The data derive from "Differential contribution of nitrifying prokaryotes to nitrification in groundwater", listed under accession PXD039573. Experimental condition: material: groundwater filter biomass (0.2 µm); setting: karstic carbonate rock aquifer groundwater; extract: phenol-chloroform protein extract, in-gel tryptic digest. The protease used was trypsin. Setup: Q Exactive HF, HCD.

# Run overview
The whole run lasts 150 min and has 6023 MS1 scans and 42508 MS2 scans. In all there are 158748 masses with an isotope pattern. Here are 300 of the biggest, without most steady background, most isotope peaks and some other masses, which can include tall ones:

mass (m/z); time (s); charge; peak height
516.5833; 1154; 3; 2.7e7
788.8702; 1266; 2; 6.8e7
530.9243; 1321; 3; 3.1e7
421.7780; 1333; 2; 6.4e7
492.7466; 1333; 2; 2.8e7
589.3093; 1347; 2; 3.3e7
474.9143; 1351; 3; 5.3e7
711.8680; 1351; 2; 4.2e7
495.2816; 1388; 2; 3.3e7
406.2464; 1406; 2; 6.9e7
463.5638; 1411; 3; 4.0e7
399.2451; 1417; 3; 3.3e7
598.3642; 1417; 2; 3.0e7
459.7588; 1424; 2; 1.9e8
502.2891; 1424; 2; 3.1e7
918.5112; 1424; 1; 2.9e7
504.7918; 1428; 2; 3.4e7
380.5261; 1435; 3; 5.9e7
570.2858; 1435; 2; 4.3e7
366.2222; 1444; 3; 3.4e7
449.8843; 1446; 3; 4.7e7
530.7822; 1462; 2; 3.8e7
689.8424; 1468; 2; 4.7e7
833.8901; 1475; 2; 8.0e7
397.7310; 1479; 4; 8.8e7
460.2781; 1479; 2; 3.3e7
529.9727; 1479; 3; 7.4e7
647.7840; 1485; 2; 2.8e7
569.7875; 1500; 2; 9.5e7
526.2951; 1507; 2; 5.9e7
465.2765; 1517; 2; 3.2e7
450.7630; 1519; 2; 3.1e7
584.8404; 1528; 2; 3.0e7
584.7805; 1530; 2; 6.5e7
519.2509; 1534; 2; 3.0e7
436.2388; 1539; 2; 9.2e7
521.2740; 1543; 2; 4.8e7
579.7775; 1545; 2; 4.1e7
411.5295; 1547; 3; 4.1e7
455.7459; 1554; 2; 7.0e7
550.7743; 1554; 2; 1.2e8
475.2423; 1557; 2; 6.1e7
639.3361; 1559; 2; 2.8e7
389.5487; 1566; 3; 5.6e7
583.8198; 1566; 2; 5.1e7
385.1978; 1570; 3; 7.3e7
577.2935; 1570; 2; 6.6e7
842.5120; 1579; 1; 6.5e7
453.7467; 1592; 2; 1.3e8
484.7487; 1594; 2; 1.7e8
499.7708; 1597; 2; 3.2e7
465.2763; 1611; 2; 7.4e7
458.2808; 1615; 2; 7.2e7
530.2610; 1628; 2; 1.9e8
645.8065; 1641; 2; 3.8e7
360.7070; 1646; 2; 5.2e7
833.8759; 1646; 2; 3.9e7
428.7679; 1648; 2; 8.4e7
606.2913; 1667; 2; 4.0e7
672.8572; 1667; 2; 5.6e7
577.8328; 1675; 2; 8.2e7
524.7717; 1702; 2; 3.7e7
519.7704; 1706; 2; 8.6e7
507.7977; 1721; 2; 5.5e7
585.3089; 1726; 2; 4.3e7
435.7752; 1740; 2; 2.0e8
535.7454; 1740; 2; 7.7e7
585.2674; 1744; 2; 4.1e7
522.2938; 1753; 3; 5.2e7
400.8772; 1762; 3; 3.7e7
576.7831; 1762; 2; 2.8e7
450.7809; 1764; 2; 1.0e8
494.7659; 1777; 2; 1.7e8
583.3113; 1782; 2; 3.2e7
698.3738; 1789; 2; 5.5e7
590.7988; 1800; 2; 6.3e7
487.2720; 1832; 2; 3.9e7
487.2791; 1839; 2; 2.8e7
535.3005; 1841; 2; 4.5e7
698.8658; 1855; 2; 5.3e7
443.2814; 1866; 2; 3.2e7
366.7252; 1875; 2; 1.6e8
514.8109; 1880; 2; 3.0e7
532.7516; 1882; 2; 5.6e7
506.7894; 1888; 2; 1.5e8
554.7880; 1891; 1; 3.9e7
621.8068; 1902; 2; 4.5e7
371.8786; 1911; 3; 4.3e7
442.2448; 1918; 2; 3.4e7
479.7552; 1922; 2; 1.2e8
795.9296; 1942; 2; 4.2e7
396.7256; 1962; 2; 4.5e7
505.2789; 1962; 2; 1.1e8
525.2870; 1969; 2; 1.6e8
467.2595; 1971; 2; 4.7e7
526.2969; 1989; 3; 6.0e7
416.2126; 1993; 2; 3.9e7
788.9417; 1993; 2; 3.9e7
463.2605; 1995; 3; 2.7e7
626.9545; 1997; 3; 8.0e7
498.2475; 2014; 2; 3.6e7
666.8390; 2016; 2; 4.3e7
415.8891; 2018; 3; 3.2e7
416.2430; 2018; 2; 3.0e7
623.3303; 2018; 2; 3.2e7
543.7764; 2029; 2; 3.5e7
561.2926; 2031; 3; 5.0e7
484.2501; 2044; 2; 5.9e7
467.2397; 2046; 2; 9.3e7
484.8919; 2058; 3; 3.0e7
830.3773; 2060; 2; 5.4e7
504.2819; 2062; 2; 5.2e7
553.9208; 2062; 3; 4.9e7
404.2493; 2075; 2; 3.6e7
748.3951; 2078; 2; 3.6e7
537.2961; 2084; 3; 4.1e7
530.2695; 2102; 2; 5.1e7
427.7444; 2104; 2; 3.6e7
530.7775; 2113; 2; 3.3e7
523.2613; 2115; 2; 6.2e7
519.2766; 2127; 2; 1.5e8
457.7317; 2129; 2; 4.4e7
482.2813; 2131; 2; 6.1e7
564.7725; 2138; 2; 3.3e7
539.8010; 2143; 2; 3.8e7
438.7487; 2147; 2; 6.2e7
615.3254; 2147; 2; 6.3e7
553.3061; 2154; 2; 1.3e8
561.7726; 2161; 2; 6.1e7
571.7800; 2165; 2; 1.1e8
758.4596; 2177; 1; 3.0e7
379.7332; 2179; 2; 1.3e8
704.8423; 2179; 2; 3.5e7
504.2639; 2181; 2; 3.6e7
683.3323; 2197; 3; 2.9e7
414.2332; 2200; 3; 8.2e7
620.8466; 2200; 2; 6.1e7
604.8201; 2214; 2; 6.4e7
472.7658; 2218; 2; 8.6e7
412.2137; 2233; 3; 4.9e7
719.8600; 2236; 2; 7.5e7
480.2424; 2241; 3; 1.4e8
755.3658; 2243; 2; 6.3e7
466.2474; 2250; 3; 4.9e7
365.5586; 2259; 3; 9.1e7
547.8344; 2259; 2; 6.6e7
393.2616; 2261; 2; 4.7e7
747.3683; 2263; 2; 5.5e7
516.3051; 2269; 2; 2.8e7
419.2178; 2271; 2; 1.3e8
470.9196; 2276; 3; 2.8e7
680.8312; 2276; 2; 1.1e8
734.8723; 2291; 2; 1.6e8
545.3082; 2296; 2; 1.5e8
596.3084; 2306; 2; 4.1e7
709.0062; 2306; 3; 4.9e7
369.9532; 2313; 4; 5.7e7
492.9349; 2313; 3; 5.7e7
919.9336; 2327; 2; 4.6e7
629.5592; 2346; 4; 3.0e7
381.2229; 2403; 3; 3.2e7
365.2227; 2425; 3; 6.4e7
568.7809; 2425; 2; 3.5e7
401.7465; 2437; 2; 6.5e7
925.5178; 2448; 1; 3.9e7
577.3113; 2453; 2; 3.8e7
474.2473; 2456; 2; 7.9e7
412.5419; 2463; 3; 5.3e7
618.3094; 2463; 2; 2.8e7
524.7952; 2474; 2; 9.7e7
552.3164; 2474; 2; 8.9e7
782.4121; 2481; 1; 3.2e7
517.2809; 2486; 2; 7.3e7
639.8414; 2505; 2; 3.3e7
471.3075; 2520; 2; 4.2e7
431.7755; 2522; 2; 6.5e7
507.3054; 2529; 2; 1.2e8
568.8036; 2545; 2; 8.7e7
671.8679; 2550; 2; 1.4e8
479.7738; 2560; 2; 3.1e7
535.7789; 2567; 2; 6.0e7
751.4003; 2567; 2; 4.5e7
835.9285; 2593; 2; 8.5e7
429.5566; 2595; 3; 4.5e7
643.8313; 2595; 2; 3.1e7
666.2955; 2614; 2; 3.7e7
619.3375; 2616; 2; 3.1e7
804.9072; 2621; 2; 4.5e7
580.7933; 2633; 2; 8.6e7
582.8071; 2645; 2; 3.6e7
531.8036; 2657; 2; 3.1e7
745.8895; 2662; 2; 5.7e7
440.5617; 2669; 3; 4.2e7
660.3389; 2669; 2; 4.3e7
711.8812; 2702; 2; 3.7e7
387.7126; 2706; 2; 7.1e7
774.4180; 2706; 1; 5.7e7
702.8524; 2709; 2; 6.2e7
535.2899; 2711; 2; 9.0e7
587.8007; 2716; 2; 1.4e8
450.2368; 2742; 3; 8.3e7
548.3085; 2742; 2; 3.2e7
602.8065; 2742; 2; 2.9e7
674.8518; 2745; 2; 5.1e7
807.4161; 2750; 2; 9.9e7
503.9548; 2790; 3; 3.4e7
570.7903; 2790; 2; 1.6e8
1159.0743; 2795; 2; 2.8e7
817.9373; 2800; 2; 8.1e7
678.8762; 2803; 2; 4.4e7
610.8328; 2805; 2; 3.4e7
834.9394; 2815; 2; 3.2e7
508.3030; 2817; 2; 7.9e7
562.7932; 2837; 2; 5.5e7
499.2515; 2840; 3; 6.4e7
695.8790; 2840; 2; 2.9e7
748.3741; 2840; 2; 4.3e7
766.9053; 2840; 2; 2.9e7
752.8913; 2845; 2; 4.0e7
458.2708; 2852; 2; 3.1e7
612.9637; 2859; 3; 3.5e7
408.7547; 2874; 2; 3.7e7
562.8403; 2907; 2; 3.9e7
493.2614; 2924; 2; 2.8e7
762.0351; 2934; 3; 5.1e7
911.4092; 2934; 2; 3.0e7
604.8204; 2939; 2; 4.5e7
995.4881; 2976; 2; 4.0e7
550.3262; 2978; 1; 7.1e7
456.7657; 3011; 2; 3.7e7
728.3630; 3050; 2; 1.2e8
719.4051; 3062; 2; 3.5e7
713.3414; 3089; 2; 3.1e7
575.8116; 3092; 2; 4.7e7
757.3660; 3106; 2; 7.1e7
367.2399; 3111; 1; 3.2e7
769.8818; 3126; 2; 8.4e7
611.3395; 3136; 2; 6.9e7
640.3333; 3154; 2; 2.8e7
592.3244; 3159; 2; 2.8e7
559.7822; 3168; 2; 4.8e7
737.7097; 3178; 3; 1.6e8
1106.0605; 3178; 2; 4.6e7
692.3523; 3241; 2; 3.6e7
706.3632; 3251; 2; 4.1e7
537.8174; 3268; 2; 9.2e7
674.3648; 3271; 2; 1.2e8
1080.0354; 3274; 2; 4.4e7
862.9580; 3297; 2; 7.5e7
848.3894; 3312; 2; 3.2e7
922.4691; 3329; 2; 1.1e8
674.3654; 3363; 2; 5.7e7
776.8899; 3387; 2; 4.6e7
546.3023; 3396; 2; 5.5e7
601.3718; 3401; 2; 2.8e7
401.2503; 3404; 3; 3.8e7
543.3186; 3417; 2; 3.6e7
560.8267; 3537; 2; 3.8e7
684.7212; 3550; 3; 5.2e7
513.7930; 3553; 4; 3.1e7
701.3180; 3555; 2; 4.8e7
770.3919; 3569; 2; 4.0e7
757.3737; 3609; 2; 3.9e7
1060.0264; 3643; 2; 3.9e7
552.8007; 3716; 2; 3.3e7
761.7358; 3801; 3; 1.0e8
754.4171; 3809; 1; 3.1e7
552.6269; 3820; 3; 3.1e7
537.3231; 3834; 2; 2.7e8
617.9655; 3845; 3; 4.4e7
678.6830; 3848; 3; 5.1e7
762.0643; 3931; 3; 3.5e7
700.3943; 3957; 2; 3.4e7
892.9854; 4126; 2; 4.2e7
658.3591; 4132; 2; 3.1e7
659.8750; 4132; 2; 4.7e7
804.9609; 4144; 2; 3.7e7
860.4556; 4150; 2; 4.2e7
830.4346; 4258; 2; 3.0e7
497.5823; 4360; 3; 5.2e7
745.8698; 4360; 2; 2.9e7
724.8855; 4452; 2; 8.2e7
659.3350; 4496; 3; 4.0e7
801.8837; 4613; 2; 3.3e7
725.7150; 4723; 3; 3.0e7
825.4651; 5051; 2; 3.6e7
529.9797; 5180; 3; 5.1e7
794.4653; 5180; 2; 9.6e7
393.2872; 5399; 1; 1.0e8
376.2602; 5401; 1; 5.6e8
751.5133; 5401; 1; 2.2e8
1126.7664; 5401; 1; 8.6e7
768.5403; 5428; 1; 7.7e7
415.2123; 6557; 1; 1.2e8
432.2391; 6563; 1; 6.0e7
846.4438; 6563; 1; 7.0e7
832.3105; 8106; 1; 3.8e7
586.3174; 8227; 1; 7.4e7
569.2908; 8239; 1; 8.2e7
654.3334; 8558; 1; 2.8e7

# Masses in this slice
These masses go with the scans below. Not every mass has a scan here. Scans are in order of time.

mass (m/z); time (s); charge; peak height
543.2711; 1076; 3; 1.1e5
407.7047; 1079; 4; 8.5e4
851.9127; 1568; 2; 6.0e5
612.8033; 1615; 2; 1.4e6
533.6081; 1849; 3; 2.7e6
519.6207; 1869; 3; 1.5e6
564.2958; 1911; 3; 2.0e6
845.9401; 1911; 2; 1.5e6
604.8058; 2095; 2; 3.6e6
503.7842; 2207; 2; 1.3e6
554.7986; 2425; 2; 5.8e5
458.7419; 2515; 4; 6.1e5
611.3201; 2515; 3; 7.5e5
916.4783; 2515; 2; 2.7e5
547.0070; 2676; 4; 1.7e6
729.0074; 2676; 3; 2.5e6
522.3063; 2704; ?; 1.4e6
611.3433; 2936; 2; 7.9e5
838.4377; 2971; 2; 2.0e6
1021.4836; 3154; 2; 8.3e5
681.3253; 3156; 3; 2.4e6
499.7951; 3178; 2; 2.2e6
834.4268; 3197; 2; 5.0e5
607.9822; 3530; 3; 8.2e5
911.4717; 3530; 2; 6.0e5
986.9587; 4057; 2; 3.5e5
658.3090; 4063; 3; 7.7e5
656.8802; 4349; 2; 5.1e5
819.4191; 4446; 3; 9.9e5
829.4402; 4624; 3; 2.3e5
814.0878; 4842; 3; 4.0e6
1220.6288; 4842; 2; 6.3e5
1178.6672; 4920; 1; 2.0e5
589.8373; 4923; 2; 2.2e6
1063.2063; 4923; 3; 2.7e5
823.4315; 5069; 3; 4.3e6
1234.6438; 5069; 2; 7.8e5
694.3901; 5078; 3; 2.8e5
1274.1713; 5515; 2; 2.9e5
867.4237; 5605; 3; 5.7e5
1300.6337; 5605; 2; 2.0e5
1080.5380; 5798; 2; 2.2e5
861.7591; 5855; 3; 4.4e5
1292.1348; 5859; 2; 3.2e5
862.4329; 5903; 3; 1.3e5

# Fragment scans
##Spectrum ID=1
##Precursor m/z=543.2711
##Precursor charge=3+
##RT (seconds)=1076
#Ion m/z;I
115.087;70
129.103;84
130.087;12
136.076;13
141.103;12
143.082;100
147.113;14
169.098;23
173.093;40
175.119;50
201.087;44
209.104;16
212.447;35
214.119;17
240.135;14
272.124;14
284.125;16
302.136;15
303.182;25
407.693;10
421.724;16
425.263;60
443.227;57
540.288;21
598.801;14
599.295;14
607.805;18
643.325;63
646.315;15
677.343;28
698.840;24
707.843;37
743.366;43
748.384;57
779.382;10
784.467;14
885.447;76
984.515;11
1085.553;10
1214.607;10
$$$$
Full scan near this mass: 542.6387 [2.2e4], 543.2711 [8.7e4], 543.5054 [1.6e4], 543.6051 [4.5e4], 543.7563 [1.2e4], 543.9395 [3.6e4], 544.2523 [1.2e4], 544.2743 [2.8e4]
Possible peptides:
1. AAAEAETVHAHN(+0.98)HLR (prob. 99%)
Peak labels:
115.087 a2
143.082 b2
173.093 int. AE-CO
175.119 y1
201.087 int. AE
209.104 int. HA
214.119 b3
272.124 int. AAE
284.125 int. AET-H2O
302.136 int. AET
425.263 y3
443.227 y7²⁺
540.288 y4
598.801 y10-H2O²⁺
599.295 y10-NH3²⁺
607.805 y10²⁺
643.325 y11²⁺
677.343 y5
698.840 y12-H2O²⁺
707.843 y12²⁺
743.366 b8
748.384 y6
885.447 y7
984.515 y8
1085.553 y9
1214.607 y10

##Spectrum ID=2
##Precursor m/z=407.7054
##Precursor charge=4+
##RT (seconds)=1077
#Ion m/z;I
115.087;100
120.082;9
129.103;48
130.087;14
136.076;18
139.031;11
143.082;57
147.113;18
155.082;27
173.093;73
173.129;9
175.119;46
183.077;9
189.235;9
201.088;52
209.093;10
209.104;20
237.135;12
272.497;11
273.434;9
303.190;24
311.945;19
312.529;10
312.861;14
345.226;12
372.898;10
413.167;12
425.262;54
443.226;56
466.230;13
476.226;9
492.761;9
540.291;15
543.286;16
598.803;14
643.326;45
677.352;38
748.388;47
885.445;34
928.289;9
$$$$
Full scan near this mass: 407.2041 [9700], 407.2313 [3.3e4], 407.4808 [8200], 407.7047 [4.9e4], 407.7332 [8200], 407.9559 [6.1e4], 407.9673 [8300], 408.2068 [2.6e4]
Same neutral mass as scan 1, in a different charge state and at about the same time. Recurring here: scan 1's y1, y3, y4, y5, y6, y7, y7²⁺ and y11²⁺.
Possible peptides:
1. AAAEAETVHAHN(+0.98)HLR (prob. 99%)
Peak labels:
115.087 a2
143.082 b2
173.093 int. AE-CO
175.119 y1
183.077 int. AE-H2O
201.088 int. AE
209.104 int. HA
237.135 int. VH
425.262 y3
443.226 y7²⁺
492.761 y8²⁺
540.291 y4
543.286 y9²⁺
598.803 y10-H2O²⁺
643.326 y11²⁺
677.352 y5
748.388 y6
885.445 y7

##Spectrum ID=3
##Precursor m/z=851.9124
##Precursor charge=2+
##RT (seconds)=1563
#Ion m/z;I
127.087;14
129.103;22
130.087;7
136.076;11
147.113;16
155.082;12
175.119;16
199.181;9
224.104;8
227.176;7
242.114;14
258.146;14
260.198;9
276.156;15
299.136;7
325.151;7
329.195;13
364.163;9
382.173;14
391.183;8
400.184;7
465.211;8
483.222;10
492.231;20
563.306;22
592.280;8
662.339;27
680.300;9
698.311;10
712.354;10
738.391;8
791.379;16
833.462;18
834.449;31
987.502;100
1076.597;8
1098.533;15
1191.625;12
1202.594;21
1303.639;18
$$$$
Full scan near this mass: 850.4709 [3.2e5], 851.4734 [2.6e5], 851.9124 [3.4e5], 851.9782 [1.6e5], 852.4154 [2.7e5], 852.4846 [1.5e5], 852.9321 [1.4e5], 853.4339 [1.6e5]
Possible peptides:
1. GPSGTTSQPVEGLTDEK (prob. 99%)
Peak labels:
127.087 a2
129.103 y1-H2O
130.087 y1-NH3
147.113 y1
155.082 b2
224.104 b3-H2O
242.114 b3
258.146 y2-H2O
276.156 y2
299.136 b4
382.173 b5-H2O
391.183 y3
400.184 b5
483.222 b6-H2O
492.231 y4
662.339 y6
698.311 b8-H2O
791.379 y7
987.502 y9
1098.533 y10-NH3
1202.594 y11
1303.639 y12

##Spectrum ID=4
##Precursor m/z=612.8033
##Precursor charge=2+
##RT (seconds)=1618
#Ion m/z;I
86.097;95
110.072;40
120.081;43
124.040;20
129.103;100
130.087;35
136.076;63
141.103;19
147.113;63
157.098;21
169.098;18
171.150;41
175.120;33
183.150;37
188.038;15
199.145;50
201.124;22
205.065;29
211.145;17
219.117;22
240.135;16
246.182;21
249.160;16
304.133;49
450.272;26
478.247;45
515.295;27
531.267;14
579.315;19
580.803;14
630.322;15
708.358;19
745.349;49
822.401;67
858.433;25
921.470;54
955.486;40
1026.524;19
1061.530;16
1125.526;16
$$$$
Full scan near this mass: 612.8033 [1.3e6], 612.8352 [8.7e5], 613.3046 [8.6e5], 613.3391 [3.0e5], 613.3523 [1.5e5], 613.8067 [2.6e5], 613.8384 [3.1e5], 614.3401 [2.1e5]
Possible peptides:
1. VGM(+15.99)VNEEGFVK (prob. 99%)
Peak labels:
120.081 Imm-F
129.103 a2
130.087 y1-NH3
147.113 y1
157.098 b2
240.135 b3-CH4SO
246.182 y2
304.133 b3
450.272 y4
579.315 y5
580.803 precursor-CH4SO²⁺
708.358 y6
822.401 y7
921.470 y8
1061.530 y10-CH4SO
1125.526 y10

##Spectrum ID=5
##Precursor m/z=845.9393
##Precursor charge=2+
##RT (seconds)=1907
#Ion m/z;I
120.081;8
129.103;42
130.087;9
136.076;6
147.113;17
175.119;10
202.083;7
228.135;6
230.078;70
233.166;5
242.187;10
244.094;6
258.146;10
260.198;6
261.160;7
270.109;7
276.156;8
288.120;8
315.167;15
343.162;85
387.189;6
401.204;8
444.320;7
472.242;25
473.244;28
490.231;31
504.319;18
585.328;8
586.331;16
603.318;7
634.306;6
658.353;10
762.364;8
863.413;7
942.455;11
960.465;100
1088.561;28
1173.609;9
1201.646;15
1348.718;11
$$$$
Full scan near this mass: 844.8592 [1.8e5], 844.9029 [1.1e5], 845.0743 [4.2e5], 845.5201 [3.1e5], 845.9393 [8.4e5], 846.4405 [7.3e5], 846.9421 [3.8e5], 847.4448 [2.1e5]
Possible peptides:
1. DNIFLKPTGATQEEK (prob. 99%)
Peak labels:
120.081 Imm-F
129.103 y1-H2O
130.087 y1-NH3
147.113 y1
202.083 a2
228.135 int. NI
230.078 b2
233.166 int. IF-CO
242.187 int. LK
258.146 y2-H2O
261.160 int. IF
276.156 y2
315.167 a3
343.162 b3
387.189 y3-H2O
490.231 b4
603.318 b5
634.306 y5
762.364 y7
863.413 y8
942.455 y9-H2O
960.465 y9
1088.561 y10
1201.646 y11
1348.718 y12

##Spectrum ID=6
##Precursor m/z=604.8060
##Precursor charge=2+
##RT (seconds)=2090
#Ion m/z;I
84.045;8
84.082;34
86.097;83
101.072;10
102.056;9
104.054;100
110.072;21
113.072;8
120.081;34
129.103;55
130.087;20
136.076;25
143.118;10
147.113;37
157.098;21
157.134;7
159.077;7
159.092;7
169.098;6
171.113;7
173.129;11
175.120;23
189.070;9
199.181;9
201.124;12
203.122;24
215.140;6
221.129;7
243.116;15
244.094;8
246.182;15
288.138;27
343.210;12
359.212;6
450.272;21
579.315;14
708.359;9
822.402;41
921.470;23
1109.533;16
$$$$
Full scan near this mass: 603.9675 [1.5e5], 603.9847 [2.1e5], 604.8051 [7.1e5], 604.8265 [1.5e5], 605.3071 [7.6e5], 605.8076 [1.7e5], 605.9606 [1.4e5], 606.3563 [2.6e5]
Relative to scan 4, the neutral mass is about 15.99 Da lighter. Recurring here: scan 4's b2, y1, y2, y4, y5, y6, y7 and y8. Moved by the same mass: that scan's b3 to 288.138, y10 to 1109.533.
Possible peptides:
1. VGMVNEEGFVK (prob. 99%)
Peak labels:
84.045 Imm-E-H2O
84.082 Imm-K-NH3
102.056 Imm-E
104.054 Imm-M
120.081 Imm-F
129.103 a2
130.087 y1-NH3
147.113 y1
157.098 b2
189.070 int. GM
244.094 int. NE
246.182 y2
288.138 b3
450.272 y4
579.315 y5
708.359 y6
822.402 y7
921.470 y8
1109.533 y10

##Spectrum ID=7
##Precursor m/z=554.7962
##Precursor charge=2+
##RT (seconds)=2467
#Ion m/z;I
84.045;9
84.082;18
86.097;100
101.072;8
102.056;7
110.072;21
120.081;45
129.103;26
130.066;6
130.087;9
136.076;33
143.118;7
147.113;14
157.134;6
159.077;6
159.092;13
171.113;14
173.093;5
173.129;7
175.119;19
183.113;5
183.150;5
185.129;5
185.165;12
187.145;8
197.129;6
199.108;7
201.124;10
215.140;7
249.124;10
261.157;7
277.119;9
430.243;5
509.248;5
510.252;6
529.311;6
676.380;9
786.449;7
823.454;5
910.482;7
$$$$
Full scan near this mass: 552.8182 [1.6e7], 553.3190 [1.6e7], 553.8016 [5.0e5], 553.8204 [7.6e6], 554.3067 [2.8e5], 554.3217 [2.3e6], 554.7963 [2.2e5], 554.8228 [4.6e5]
Possible peptides:
1. TPSFFVSPAR (prob. 95%)
Peak labels:
120.081 Imm-F
171.113 a2
175.119 y1
199.108 b2
430.243 y4
529.311 y5
676.380 y6
823.454 y7
910.482 y8

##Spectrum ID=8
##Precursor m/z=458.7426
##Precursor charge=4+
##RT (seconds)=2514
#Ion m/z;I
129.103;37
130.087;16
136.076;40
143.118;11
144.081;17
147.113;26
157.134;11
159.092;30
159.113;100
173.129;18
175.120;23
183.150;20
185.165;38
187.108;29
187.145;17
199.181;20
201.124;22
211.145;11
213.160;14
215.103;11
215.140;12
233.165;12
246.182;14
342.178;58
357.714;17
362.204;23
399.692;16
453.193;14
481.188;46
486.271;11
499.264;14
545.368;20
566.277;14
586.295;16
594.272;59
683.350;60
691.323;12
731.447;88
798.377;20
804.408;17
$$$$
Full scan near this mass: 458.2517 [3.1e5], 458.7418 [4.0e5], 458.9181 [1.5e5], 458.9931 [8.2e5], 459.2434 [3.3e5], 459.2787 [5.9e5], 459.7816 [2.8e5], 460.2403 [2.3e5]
Possible peptides:
1. EMTHLPIIVDPSHGTGK (prob. 90%)
Peak labels:
129.103 y1-H2O
130.087 y1-NH3
147.113 y1
187.108 y2-NH3
342.178 y7²⁺
362.204 y4
399.692 y8²⁺
481.188 b4-H2O
499.264 y5
586.295 y6
594.272 b5-H2O
683.350 y7
691.323 b6-H2O
798.377 y8
804.408 b7-H2O

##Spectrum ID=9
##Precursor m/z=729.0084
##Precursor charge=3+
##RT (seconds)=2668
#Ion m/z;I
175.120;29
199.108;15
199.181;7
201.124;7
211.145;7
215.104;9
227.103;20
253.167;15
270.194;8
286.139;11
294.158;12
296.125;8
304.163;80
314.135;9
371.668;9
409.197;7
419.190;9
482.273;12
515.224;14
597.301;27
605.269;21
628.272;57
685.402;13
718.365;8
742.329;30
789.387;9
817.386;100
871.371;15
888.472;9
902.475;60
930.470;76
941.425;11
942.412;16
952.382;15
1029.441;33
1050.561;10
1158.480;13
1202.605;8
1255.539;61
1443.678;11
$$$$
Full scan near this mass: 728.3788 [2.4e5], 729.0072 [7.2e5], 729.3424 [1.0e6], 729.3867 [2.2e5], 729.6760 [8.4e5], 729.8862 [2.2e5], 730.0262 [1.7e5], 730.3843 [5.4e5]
Possible peptides:
1. IRPDDYGIPESAEHWDER (prob. 99%)
Peak labels:
175.120 y1
199.108 int. PE-CO
211.145 int. IP
227.103 int. PE
253.167 b2-NH3
270.194 b2
296.125 int. PES-H2O
304.163 y2
314.135 int. PES
371.668 y5²⁺
409.197 b7²⁺
419.190 y3
482.273 b4
515.224 y8²⁺
597.301 b5
605.269 y4
628.272 y10²⁺
742.329 y5
789.387 a7
817.386 b7
871.371 y6
902.475 a8
930.470 b8
941.425 b16²⁺
942.412 y7
1029.441 y8
1158.480 y9
1255.539 y10
1443.678 b13

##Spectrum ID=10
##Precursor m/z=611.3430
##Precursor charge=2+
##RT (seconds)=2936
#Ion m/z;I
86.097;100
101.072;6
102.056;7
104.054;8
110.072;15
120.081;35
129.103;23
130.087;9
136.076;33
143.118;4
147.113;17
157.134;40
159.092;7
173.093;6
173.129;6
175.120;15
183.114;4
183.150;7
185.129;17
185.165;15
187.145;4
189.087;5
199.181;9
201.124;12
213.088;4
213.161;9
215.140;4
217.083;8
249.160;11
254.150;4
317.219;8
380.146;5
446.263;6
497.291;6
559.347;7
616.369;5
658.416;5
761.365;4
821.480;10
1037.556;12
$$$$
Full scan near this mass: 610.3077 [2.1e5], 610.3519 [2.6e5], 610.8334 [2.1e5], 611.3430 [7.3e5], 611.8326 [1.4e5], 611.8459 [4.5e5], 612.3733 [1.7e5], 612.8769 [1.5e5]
Possible peptides:
1. ALSEYVIEGIK (prob. 99%)
Peak labels:
86.097 Imm-L/I
102.056 Imm-E
129.103 y1-H2O
130.087 y1-NH3
136.076 Imm-Y
147.113 y1
157.134 a2
173.129 int. LS-CO
183.114 int. LS-H2O
185.129 b2
185.165 int. VI-CO
189.087 int. SE-CO
201.124 int. LS
213.161 int. VI
217.083 int. SE
254.150 b3-H2O
317.219 y3
380.146 int. SEY
446.263 y4
559.347 y5
658.416 y6
821.480 y7
1037.556 y9

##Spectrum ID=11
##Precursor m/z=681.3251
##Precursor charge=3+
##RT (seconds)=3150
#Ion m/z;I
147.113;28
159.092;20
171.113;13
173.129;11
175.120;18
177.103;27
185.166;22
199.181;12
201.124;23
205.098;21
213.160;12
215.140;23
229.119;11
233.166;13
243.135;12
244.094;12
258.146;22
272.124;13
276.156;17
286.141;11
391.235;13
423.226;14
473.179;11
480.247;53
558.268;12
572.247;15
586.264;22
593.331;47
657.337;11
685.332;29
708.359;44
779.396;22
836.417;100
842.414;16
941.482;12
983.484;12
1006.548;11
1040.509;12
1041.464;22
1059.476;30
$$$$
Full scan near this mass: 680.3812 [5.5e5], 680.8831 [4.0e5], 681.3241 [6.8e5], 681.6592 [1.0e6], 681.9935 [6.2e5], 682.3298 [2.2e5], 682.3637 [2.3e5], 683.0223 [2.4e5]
Possible peptides:
1. LGDYHVTESGFGADIGFEK (prob. 99%)
Peak labels:
147.113 y1
171.113 b2
173.129 int. VT-CO
177.103 int. GF-CO
201.124 int. VT
205.098 int. GF
229.119 int. DI
244.094 int. GAD
258.146 a3
276.156 y2
286.141 b3
423.226 y3
473.179 int. GDYH
480.247 y4
558.268 a5
586.264 b5
593.331 y5
657.337 a6
685.332 b6
708.359 y6
779.396 y7
836.417 y8
983.484 y9
1040.509 y10
1041.464 b10-H2O
1059.476 b10

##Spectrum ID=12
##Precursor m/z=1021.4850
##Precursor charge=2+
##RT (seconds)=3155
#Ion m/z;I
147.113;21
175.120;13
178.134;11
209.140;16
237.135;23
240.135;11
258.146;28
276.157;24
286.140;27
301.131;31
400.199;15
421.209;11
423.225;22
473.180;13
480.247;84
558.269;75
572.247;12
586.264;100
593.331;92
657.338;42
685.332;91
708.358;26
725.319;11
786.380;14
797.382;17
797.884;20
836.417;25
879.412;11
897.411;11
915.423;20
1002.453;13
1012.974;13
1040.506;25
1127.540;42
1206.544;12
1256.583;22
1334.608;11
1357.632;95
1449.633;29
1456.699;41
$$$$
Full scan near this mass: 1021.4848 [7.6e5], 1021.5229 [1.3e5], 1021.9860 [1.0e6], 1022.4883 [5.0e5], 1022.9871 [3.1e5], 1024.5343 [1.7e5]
The same neutral mass as scan 11, in a different charge state and at about the same time. Recurring here: that scan's y1, y2, y3, y4, y5, y6, y8 and y10.
Possible peptides:
1. LGDYHVTESGFGADIGFEK (prob. 99%)
Peak labels:
147.113 y1
209.140 int. HV-CO
237.135 int. HV
258.146 a3
276.157 y2
286.140 b3
301.131 int. YH
400.199 int. YHV
423.225 y3
473.180 int. GDYH
480.247 y4
558.269 a5
586.264 b5
593.331 y5
657.338 a6
685.332 b6
708.358 y6
725.319 b14²⁺
786.380 b7
797.382 y15²⁺
797.884 y15²⁺ iso1
836.417 y8
897.411 b8-H2O
915.423 b8
1002.453 b9
1012.974 precursor-NH3²⁺
1040.506 y10
1127.540 y11
1206.544 b11
1256.583 y12
1334.608 b13
1357.632 y13
1449.633 b14
1456.699 y14

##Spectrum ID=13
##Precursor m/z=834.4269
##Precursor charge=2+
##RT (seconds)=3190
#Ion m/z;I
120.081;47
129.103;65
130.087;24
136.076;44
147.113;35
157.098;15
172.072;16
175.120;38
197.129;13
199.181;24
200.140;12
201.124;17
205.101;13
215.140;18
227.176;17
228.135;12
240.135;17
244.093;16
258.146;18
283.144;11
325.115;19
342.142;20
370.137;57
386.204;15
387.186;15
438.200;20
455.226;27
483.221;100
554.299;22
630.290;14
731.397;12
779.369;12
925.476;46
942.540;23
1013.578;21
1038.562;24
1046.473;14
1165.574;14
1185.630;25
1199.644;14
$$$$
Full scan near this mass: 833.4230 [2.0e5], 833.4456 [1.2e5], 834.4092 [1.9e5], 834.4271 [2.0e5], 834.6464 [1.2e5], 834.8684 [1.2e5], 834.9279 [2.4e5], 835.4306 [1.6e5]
Possible peptides:
1. (-17.03)-QSGNIFLGHDLVQEK (prob. 99%)
Peak labels:
120.081 Imm-F
129.103 y1-H2O
130.087 y1-NH3
147.113 y1
172.072 int. GN
200.140 int. NI-CO
228.135 int. NI
258.146 y2-H2O
342.142 a4
370.137 b4
386.204 y3-H2O
387.186 y3-NH3
455.226 a5
483.221 b5
630.290 b6
731.397 y6
925.476 y8
1038.562 y9
1165.574 b11
1185.630 y10

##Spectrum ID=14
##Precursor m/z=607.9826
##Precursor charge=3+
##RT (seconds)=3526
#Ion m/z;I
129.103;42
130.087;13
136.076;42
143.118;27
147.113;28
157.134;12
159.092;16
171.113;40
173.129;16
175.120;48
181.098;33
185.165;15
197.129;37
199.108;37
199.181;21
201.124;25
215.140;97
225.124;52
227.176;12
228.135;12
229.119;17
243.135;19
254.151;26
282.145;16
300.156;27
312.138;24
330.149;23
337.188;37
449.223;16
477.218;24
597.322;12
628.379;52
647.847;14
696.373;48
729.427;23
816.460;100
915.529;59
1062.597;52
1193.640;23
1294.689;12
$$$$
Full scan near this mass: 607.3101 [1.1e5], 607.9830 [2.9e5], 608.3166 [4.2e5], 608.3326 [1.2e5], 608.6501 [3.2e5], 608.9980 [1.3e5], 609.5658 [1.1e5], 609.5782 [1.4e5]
Possible peptides:
1. ELGMPTMFVSTPLKDR (prob. 99%)
Peak labels:
143.118 int. LG-CO
171.113 int. LG
175.120 y1
181.098 int. PT-H2O
199.108 int. PT
215.140 a2
225.124 b2-H2O
243.135 b2
282.145 b3-H2O
300.156 b3
312.138 int. MPT-H2O
330.149 int. MPT
477.218 int. PTMF
597.322 y10²⁺
628.379 y5
647.847 y11²⁺
696.373 y12²⁺
729.427 y6
816.460 y7
915.529 y8
1062.597 y9
1193.640 y10
1294.689 y11

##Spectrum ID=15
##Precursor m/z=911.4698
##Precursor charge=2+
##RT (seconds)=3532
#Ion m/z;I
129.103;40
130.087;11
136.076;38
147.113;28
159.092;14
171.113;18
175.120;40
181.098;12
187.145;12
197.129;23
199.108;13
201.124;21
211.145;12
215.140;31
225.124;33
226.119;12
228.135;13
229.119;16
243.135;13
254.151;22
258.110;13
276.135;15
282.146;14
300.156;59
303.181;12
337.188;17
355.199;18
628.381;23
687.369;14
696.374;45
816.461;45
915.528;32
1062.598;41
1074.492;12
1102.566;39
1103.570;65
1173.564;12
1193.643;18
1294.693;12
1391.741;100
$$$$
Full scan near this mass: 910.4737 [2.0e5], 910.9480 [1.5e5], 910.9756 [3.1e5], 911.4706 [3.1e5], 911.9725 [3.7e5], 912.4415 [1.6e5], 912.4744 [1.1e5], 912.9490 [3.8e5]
The same neutral mass as scan 14, in a different charge state and at about the same time. Recurring here: that scan's y1, y5, y7, y8, y9, y10, y11 and y12²⁺.
Possible peptides:
1. ELGMPTMFVSTPLKDR (prob. 99%)
Peak labels:
171.113 int. LG
175.120 y1
181.098 int. PT-H2O
199.108 int. PT
211.145 int. PL
215.140 a2
225.124 b2-H2O
243.135 b2
282.146 b3-H2O
300.156 b3
628.381 y5
687.369 y12-H2O²⁺
696.374 y12²⁺
816.461 y7
915.528 y8
1062.598 y9
1193.643 y10
1294.693 y11
1391.741 y12

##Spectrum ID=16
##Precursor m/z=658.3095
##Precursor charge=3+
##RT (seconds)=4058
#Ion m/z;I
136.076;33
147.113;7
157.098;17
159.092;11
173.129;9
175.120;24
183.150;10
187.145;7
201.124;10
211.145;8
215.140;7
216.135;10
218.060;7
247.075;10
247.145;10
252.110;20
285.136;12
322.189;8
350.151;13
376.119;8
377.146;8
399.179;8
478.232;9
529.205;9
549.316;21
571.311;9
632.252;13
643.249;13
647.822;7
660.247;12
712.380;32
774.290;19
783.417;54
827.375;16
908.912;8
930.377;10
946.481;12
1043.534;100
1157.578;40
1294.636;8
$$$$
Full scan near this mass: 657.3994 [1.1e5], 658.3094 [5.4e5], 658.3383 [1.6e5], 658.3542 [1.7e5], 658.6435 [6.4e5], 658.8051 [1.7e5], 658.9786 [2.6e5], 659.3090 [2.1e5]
Possible peptides:
1. GVMDEFHNPYAYNLFR (prob. 99%)
Peak labels:
136.076 Imm-Y
157.098 b2
175.120 y1
247.075 int. MD
252.110 int. HN
285.136 int. FH
322.189 y2
376.119 int. MDE
399.179 int. FHN
529.205 int. DEFH
549.316 y4
647.822 y10²⁺
712.380 y5
783.417 y6
908.912 y14²⁺
930.377 b8
946.481 y7
1043.534 y8
1157.578 y9
1294.636 y10

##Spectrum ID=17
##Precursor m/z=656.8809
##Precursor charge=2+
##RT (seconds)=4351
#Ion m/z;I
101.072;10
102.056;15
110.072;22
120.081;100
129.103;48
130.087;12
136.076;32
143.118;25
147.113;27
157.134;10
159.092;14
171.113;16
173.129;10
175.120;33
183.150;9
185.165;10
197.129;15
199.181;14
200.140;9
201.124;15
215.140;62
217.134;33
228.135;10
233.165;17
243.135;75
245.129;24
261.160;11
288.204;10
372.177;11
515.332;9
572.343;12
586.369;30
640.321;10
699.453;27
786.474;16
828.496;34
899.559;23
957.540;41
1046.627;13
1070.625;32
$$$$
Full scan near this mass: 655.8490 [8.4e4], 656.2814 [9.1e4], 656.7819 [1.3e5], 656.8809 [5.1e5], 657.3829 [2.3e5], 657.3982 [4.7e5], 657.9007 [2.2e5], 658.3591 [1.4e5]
Possible peptides:
1. LEIEELAQVLR (prob. 99%)
Peak labels:
101.072 Imm-Q
102.056 Imm-E
175.120 y1
215.140 a2
243.135 b2
288.204 y2
372.177 int. EIE
515.332 y4
586.369 y5
699.453 y6
828.496 y7
957.540 y8
1070.625 y9

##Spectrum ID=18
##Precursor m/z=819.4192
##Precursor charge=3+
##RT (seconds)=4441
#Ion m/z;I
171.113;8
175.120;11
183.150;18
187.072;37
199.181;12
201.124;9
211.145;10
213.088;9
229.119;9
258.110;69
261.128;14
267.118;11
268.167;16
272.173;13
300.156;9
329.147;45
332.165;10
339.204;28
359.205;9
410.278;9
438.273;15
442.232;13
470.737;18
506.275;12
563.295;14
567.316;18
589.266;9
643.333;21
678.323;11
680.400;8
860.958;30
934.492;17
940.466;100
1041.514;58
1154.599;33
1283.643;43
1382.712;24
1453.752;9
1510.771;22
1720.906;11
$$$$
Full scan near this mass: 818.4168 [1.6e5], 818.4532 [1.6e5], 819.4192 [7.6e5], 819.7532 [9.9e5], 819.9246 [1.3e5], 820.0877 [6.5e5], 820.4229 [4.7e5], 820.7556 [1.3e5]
Possible peptides:
1. DAAALM(+15.99)FPLGAVEITPAEHFSPR (prob. 75%)
Peak labels:
171.113 int. LG
175.120 y1
183.150 int. PL-CO
187.072 b2
201.124 int. VE-CO
211.145 int. PL
229.119 int. VE
258.110 b3
261.128 int. LM(+15.99)
268.167 int. PLG
272.173 y2
300.156 int. AVE
329.147 b4
332.165 int. ALM(+15.99)
339.204 int. PLGA
359.205 y3
438.273 int. PLGAV
442.232 b5
470.737 y8²⁺
506.275 y4
567.316 int. PLGAVE
589.266 b6
643.333 y5
860.958 y16²⁺
934.492 y17²⁺
940.466 y8
1041.514 y9
1154.599 y10
1283.643 y11
1382.712 y12
1453.752 y13
1510.771 y14
1720.906 y16

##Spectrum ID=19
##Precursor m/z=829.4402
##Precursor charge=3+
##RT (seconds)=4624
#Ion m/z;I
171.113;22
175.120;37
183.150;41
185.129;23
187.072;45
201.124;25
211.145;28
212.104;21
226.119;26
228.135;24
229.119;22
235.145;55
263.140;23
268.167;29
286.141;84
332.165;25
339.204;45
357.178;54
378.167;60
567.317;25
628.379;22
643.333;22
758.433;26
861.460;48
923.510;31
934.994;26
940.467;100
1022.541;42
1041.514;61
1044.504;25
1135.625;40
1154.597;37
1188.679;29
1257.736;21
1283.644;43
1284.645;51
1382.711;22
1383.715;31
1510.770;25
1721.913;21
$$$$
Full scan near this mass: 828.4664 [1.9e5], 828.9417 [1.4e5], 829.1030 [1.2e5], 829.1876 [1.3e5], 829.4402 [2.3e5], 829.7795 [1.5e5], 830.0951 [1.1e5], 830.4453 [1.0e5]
Possible peptides:
1. DAVALM(+15.99)FPLGAVEITPAEHFSPR with an M+2 precursor (prob. 90%)
Peak labels:
175.120 y1
187.072 b2
228.135 int. GAV
268.167 int. PLG
286.141 b3
332.165 int. ALM(+15.99)
339.204 int. PLGA
357.178 b4
567.317 int. PLGAVE
643.333 y5
940.467 y8
1041.514 y9
1154.597 y10
1283.644 y11
1284.645 y11 iso1
1382.711 y12
1383.715 y12 iso1
1510.770 y14

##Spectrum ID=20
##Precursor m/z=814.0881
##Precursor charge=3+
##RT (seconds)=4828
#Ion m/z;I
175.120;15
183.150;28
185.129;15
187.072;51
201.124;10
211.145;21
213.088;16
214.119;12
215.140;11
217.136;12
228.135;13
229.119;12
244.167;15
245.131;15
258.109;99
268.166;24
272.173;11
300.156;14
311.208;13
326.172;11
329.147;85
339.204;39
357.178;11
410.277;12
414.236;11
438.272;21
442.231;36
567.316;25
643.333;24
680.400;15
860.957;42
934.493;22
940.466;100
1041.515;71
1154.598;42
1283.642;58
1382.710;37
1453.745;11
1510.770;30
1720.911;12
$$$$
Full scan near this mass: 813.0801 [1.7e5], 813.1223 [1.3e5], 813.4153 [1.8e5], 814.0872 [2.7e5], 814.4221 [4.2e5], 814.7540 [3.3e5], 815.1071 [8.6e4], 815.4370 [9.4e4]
Possible peptides:
1. DAAALMFPLGAVEITPAEHFSPR (prob. 75%)
Peak labels:
175.120 y1
183.150 int. PL-CO
185.129 int. AL
187.072 b2
201.124 int. VE-CO
211.145 int. PL
214.119 int. AAA
215.140 int. IT
228.135 int. GAV
229.119 int. VE
245.131 y4-NH3²⁺
258.109 b3
268.166 int. PLG
272.173 y2
300.156 int. AVE
329.147 b4
339.204 int. PLGA
357.178 int. GAVE
414.236 a5
438.272 int. PLGAV
442.231 b5
567.316 int. PLGAVE
643.333 y5
860.957 y16²⁺
934.493 y17²⁺
940.466 y8
1041.515 y9
1154.598 y10
1283.642 y11
1382.710 y12
1453.745 y13
1510.770 y14
1720.911 y16

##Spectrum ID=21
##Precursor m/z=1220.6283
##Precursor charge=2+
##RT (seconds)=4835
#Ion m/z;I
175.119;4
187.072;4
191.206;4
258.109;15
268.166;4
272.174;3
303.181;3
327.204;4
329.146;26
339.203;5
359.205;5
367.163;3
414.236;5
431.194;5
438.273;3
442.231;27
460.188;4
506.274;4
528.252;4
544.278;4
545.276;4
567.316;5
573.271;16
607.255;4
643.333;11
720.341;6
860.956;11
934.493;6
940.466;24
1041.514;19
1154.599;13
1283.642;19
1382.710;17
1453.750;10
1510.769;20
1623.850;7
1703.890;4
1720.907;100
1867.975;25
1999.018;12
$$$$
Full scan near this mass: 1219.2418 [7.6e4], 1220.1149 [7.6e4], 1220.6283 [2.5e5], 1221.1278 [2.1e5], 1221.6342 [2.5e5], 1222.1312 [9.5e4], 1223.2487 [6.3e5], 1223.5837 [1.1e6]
Possible peptides:
1. DAAALMFPLGAVEITPAEHFSPR (prob. 75%)
Peak labels:
175.119 y1
187.072 b2
258.109 b3
268.166 int. PLG
272.174 y2
327.204 int. AAAL
329.146 b4
339.203 int. PLGA
359.205 y3
414.236 a5
438.273 int. PLGAV
442.231 b5
506.274 y4
545.276 a6
567.316 int. PLGAVE
573.271 b6
643.333 y5
720.341 b7
860.956 y16²⁺
934.493 y17²⁺
940.466 y8
1041.514 y9
1154.599 y10
1283.642 y11
1382.710 y12
1453.750 y13
1510.769 y14
1623.850 y15
1703.890 y16-NH3
1720.907 y16
1867.975 y17
1999.018 y18

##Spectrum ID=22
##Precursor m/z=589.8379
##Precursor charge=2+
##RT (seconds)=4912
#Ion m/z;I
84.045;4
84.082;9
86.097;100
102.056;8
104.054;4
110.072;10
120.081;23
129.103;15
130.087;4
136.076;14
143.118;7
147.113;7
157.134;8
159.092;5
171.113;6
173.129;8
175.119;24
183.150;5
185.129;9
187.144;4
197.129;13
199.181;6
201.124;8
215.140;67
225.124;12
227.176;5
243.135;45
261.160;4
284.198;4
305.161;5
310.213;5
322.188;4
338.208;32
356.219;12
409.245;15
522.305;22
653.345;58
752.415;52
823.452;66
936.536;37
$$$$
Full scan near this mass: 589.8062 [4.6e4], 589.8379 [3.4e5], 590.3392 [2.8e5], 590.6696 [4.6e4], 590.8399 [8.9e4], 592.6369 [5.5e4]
Possible peptides:
1. ELLAVMSLFR (prob. 99%)
Peak labels:
84.045 Imm-E-H2O
86.097 Imm-L/I
102.056 a1
104.054 Imm-M
120.081 Imm-F
143.118 int. AV-CO
157.134 int. LA-CO
171.113 int. AV
173.129 int. SL-CO
175.119 y1
185.129 int. LA
199.181 int. LL-CO
201.124 int. SL
215.140 a2
225.124 b2-H2O
227.176 int. LL
243.135 b2
261.160 int. LF
284.198 int. LAV
305.161 y2-NH3
322.188 y2
338.208 b3-H2O
356.219 b3
409.245 b4-H2O
522.305 y4
653.345 y5
752.415 y6
823.452 y7
936.536 y8

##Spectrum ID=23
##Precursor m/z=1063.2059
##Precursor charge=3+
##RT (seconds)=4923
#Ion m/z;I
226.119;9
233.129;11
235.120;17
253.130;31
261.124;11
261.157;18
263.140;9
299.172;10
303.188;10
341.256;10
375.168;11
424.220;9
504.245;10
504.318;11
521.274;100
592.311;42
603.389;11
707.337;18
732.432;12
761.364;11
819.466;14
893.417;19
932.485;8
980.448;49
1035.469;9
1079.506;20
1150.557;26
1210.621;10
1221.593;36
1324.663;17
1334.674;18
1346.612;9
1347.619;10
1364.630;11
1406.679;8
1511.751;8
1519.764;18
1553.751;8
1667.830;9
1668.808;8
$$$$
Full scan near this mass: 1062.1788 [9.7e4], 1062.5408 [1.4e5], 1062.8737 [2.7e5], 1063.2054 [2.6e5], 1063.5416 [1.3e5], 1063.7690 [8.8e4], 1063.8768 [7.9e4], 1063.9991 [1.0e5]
Possible peptides:
1. KLVFVESPYM(+15.99)NWGVGQLAAVSWDAPYNK with an M+2 precursor (prob. 98%)
Peak labels:
233.129 int. PY-CO
261.124 int. PY
261.157 y2
299.172 int. GQL
341.256 b3
375.168 int. PYN
424.220 y3
504.245 y4-NH3
521.274 y4
592.311 y5
707.337 y6
893.417 y7
980.448 y8
1150.557 y10
1210.621 b10
1221.593 y11
1324.663 b11
1334.674 y12
1519.764 y14

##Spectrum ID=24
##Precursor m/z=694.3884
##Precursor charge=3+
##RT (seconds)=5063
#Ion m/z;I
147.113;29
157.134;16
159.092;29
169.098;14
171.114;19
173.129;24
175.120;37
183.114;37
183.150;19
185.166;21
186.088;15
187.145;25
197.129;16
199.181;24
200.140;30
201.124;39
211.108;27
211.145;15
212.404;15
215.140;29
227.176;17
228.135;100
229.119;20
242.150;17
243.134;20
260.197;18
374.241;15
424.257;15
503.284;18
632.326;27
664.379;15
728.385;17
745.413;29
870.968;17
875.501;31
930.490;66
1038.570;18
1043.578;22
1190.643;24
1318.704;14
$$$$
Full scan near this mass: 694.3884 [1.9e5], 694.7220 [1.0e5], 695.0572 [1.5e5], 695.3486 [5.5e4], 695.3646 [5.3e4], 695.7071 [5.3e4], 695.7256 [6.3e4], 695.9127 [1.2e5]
Possible peptides:
1. LNLTIAHQFIGQLEENIK (prob. 99%)
Peak labels:
147.113 y1
171.114 int. IG
186.088 int. GQ
187.145 int. LT-CO
197.129 int. LT-H2O
200.140 a2
211.108 b2-NH3
215.140 int. LT
228.135 b2
242.150 int. QL
243.134 int. LE
260.197 y2
374.241 y3
424.257 b4-H2O
503.284 y4
632.326 y5
728.385 y12²⁺
745.413 y6
870.968 y15²⁺
930.490 y8
1038.570 b9
1043.578 y9
1190.643 y10
1318.704 y11

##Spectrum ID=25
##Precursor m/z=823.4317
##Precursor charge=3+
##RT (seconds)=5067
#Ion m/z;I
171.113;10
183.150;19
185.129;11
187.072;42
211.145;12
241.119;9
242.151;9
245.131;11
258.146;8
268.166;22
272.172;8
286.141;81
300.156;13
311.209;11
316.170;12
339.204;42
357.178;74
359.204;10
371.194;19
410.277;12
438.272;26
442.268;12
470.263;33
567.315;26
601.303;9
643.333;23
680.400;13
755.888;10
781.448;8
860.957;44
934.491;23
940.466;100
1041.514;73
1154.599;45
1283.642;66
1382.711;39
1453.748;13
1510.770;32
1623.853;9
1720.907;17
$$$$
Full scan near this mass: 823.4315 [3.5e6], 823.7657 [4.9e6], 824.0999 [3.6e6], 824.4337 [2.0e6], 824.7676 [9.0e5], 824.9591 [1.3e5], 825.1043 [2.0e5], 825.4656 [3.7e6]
Possible peptides:
1. DAVALMFPLGAVEITPAEHFSPR (prob. 99%)
Peak labels:
171.113 int. AV
183.150 int. PL-CO
185.129 int. AL
187.072 b2
211.145 int. PL
242.151 int. AVA
245.131 int. LM
258.146 a3
268.166 int. PLG
272.172 y2
286.141 b3
300.156 int. AVE
316.170 int. ALM
339.204 int. PLGA
357.178 b4
359.204 y3
438.272 int. PLGAV
442.268 a5
470.263 b5
567.315 int. PLGAVE
601.303 b6
643.333 y5
755.888 y14²⁺
860.957 y16²⁺
934.491 y17²⁺
940.466 y8
1041.514 y9
1154.599 y10
1283.642 y11
1382.711 y12
1453.748 y13
1510.770 y14
1623.853 y15
1720.907 y16

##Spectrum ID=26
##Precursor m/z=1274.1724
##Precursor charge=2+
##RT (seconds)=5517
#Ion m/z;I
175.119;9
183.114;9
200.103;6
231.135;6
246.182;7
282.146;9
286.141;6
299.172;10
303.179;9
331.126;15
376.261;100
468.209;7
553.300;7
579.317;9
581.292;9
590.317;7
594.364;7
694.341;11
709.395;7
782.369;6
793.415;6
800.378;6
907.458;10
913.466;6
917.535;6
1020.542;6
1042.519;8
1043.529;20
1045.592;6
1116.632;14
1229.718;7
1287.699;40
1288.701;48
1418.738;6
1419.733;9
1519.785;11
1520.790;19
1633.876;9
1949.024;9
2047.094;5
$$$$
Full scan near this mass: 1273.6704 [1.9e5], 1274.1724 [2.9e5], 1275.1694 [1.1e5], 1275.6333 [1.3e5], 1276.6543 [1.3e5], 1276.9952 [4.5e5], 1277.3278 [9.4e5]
Possible peptides:
1. QAVEGISDLITMPGIINVDFADVK with an M+2 precursor (prob. 99%)
Peak labels:
200.103 b2
246.182 y2
282.146 b3-NH3
286.141 int. VEG
299.172 b3
468.209 b5-NH3
579.317 y5
581.292 b6-NH3
594.364 int. PGIINV
694.341 y6
782.369 b8-H2O
793.415 y7
800.378 b8
907.458 y8
913.466 b9
1020.542 y9
1287.699 y12
1288.701 y12 iso1
1418.738 y13
1419.733 y13 iso1
1519.785 y14
1520.790 y14 iso1
1949.024 b19-H2O

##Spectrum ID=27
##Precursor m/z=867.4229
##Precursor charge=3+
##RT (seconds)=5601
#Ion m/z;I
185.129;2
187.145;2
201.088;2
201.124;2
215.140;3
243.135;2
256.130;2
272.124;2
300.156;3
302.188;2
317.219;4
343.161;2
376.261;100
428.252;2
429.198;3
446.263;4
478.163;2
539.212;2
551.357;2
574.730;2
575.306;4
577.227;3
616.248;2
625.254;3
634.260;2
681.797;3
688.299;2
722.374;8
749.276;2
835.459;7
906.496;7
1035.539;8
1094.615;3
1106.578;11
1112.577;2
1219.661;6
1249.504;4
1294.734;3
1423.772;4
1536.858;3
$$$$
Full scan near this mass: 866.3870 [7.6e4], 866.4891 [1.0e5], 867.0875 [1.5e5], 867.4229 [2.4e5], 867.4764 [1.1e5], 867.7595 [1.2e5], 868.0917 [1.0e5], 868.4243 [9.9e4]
Possible peptides:
1. TNDM(+15.99)VGDGTSTATLLAEAIFEEGIK with an M+1 precursor (prob. 50%)
2. TNDM(+15.99)VGDGTSTATLLAEAIFEEGLK with an M+1 precursor (prob. 50%)
I/L variants: identical fragment masses.
Peak labels for the leading candidate:
272.124 int. VGD
300.156 int. EGI
317.219 y3
428.252 y4-H2O
429.198 int. EEGI
446.263 y4
478.163 b4
575.306 y5
577.227 b5
616.248 b6-H2O
722.374 y6
749.276 b7
835.459 y7
906.496 y8
1035.539 y9
1106.578 y10
1219.661 y11
1249.504 b13-H2O

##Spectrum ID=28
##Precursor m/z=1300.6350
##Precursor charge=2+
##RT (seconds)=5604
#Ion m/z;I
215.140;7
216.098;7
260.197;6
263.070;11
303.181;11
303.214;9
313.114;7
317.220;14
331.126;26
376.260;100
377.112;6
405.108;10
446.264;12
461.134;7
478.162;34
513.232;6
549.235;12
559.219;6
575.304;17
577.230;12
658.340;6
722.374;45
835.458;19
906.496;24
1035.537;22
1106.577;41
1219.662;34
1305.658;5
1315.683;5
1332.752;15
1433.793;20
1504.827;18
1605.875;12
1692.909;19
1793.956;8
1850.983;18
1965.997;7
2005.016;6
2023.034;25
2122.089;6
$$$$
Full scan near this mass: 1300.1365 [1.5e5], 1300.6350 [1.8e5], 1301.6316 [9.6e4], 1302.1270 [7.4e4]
Possible peptides:
1. TNDM(+15.99)VGDGTSTATLLAEAIFEEGIK with an M+1 precursor (prob. 50%)
2. TNDM(+15.99)VGDGTSTATLLAEAIFEEGLK with an M+1 precursor (prob. 50%)
I/L variants: identical fragment masses.
Peak labels for the leading candidate:
215.140 int. TL
216.098 b2
260.197 y2
263.070 int. DM(+15.99)
313.114 b3-H2O
317.220 y3
331.126 b3
377.112 int. NDM(+15.99)
446.264 y4
461.134 b4-NH3
478.162 b4
513.232 b5-CH4SO
549.235 a5
559.219 b5-H2O
575.304 y5
577.230 b5
722.374 y6
835.458 y7
906.496 y8
1035.537 y9
1106.577 y10
1219.662 y11
1332.752 y12
1433.793 y13
1504.827 y14
1605.875 y15
1692.909 y16
1793.956 y17
1850.983 y18
1965.997 y19
2005.016 y20-H2O
2023.034 y20
2122.089 y21

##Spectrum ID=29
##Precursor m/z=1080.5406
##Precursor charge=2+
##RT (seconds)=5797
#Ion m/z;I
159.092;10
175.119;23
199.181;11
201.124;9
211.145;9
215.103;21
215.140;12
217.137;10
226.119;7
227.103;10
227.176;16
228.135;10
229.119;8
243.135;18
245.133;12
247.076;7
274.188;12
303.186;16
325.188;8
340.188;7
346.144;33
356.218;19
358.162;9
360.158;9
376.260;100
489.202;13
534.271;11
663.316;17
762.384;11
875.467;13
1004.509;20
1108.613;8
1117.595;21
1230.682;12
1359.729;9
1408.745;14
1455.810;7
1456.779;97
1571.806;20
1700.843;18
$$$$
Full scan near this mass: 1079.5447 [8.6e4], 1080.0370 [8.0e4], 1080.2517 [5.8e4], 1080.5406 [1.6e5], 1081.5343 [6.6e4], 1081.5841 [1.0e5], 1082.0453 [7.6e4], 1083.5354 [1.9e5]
Possible peptides:
1. VDMLEDPELLDLVEMEIR with an M+1 precursor (prob. 99%)
Peak labels:
175.119 y1
215.103 b2
340.188 int. PEL
346.144 b3
356.218 int. ELL
358.162 int. LED
360.158 int. DML
489.202 int. DMLE
1004.509 y8
1117.595 y9
1230.682 y10
1359.729 y11
1456.779 y12
1571.806 y13
1700.843 y14

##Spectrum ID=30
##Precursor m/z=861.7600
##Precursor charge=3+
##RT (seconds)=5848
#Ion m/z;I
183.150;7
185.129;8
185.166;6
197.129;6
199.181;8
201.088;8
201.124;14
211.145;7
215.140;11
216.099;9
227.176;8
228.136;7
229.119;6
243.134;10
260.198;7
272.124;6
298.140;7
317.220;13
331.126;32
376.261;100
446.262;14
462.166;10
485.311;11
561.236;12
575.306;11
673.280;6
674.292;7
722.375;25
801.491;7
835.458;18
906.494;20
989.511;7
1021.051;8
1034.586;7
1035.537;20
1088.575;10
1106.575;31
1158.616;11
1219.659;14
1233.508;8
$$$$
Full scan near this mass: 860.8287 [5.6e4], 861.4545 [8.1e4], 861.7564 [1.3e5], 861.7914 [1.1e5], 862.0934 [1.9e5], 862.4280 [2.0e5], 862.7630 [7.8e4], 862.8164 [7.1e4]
Possible peptides:
1. TNDMVGDGTSTATLLAEAIFEEGLK (prob. 99%)
Peak labels:
185.129 int. LA
197.129 int. TL-H2O
199.181 int. LL-CO
201.088 int. AE
215.140 int. TL
216.099 b2
227.176 int. LL
260.198 y2
272.124 int. VGD
317.220 y3
331.126 b3
446.262 y4
462.166 b4
561.236 b5
575.306 y5
722.375 y6
835.458 y7
906.494 y8
1035.537 y9
1088.575 y10-H2O
1106.575 y10
1219.659 y11
1233.508 b13-H2O

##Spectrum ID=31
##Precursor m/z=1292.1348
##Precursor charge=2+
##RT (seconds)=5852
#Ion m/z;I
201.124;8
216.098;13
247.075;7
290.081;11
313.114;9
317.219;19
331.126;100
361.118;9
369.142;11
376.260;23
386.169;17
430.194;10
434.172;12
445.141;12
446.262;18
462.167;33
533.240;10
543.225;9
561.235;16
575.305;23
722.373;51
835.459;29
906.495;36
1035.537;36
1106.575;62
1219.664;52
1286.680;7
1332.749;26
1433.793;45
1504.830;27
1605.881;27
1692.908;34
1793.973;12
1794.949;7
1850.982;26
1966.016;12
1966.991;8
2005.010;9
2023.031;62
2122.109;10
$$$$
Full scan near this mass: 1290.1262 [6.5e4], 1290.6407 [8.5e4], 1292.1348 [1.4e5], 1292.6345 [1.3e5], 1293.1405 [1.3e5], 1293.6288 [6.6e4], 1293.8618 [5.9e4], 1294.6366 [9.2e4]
The same neutral mass as scan 30, at another charge and at about the same time. The peaks in common include that scan's y4, y5, y6, y7, y8, y9, y10 and y11.
Possible peptides:
1. TNDMVGDGTSTATLLAEAIFEEGLK (prob. 99%)
Peak labels:
216.098 b2
247.075 int. DM
313.114 b3-H2O
317.219 y3
331.126 b3
361.118 int. NDM
434.172 a4
445.141 b4-NH3
446.262 y4
462.167 b4
533.240 a5
543.225 b5-H2O
561.235 b5
575.305 y5
722.373 y6
835.459 y7
906.495 y8
1035.537 y9
1106.575 y10
1219.664 y11
1332.749 y12
1433.793 y13
1504.830 y14
1605.881 y15
1692.908 y16
1793.973 y17
1850.982 y18
1966.016 y19
2005.010 y20-H2O
2023.031 y20
2122.109 y21

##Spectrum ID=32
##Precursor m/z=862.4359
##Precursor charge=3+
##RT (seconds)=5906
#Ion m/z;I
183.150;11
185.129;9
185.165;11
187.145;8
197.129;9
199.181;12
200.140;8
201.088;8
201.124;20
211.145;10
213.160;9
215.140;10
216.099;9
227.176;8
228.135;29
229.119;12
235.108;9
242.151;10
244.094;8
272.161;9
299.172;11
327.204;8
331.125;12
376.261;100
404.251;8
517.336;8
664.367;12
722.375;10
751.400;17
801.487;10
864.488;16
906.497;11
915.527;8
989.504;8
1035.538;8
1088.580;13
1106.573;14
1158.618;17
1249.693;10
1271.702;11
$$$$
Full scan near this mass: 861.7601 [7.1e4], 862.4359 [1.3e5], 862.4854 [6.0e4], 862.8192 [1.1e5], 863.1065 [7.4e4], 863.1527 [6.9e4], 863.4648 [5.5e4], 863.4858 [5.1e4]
Possible peptides:
1. TNDMVGDGTSTATLLAEAIFEEGIK with an M+2 precursor (prob. 45%)
2. TNDMVGDGTSTATLLAEAIFEEGLK with an M+2 precursor (prob. 45%)
I/L variants: identical fragment masses.
Peak labels for the leading candidate:
216.099 b2
331.125 b3
722.375 y6
906.497 y8
1035.538 y9
1106.573 y10

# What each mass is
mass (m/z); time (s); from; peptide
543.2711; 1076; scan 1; AAAEAETVHAHN(+0.98)HLR
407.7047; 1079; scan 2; AAAEAETVHAHN(+0.98)HLR
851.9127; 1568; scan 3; GPSGTTSQPVEGLTDEK
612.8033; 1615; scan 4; VGM(+15.99)VNEEGFVK
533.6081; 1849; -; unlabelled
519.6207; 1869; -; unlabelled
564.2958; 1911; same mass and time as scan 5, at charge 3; DNIFLKPTGATQEEK
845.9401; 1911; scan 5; DNIFLKPTGATQEEK
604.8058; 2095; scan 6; VGMVNEEGFVK
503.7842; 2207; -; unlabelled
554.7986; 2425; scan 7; TPSFFVSPAR
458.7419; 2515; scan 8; EMTHLPIIVDPSHGTGK
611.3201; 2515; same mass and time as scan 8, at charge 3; EMTHLPIIVDPSHGTGK
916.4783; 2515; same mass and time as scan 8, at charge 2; EMTHLPIIVDPSHGTGK
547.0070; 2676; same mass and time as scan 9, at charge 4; IRPDDYGIPESAEHWDER
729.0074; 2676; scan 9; IRPDDYGIPESAEHWDER
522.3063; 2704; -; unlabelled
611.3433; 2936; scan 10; ALSEYVIEGIK
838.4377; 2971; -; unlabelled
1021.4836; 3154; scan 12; LGDYHVTESGFGADIGFEK
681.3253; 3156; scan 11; LGDYHVTESGFGADIGFEK
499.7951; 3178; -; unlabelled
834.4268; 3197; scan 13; (-17.03)-QSGNIFLGHDLVQEK
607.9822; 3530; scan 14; ELGMPTMFVSTPLKDR
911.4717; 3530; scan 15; ELGMPTMFVSTPLKDR
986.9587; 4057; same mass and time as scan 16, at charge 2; GVMDEFHNPYAYNLFR
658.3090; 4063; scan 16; GVMDEFHNPYAYNLFR
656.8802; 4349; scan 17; LEIEELAQVLR
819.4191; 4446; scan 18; DAAALM(+15.99)FPLGAVEITPAEHFSPR (uncertain)
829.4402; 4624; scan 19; DAVALM(+15.99)FPLGAVEITPAEHFSPR with an M+2 precursor
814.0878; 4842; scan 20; DAAALMFPLGAVEITPAEHFSPR (uncertain)
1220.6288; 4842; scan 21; DAAALMFPLGAVEITPAEHFSPR (uncertain)
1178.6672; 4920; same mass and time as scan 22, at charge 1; ELLAVMSLFR
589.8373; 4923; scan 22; ELLAVMSLFR
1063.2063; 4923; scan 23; KLVFVESPYM(+15.99)NWGVGQLAAVSWDAPYNK with an M+2 precursor
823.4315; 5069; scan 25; DAVALMFPLGAVEITPAEHFSPR
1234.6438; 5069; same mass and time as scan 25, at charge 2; DAVALMFPLGAVEITPAEHFSPR
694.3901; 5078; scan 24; LNLTIAHQFIGQLEENIK
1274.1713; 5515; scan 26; QAVEGISDLITMPGIINVDFADVK with an M+2 precursor
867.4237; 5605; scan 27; TNDM(+15.99)VGDGTSTATLLAEAIFEEGIK with an M+1 precursor (I or L uncertain)
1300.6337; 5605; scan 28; TNDM(+15.99)VGDGTSTATLLAEAIFEEGIK with an M+1 precursor (I or L uncertain)
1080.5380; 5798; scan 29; VDMLEDPELLDLVEMEIR with an M+1 precursor
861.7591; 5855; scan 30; TNDMVGDGTSTATLLAEAIFEEGLK
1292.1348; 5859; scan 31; TNDMVGDGTSTATLLAEAIFEEGLK
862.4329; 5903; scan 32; TNDMVGDGTSTATLLAEAIFEEGIK with an M+2 precursor (I or L uncertain)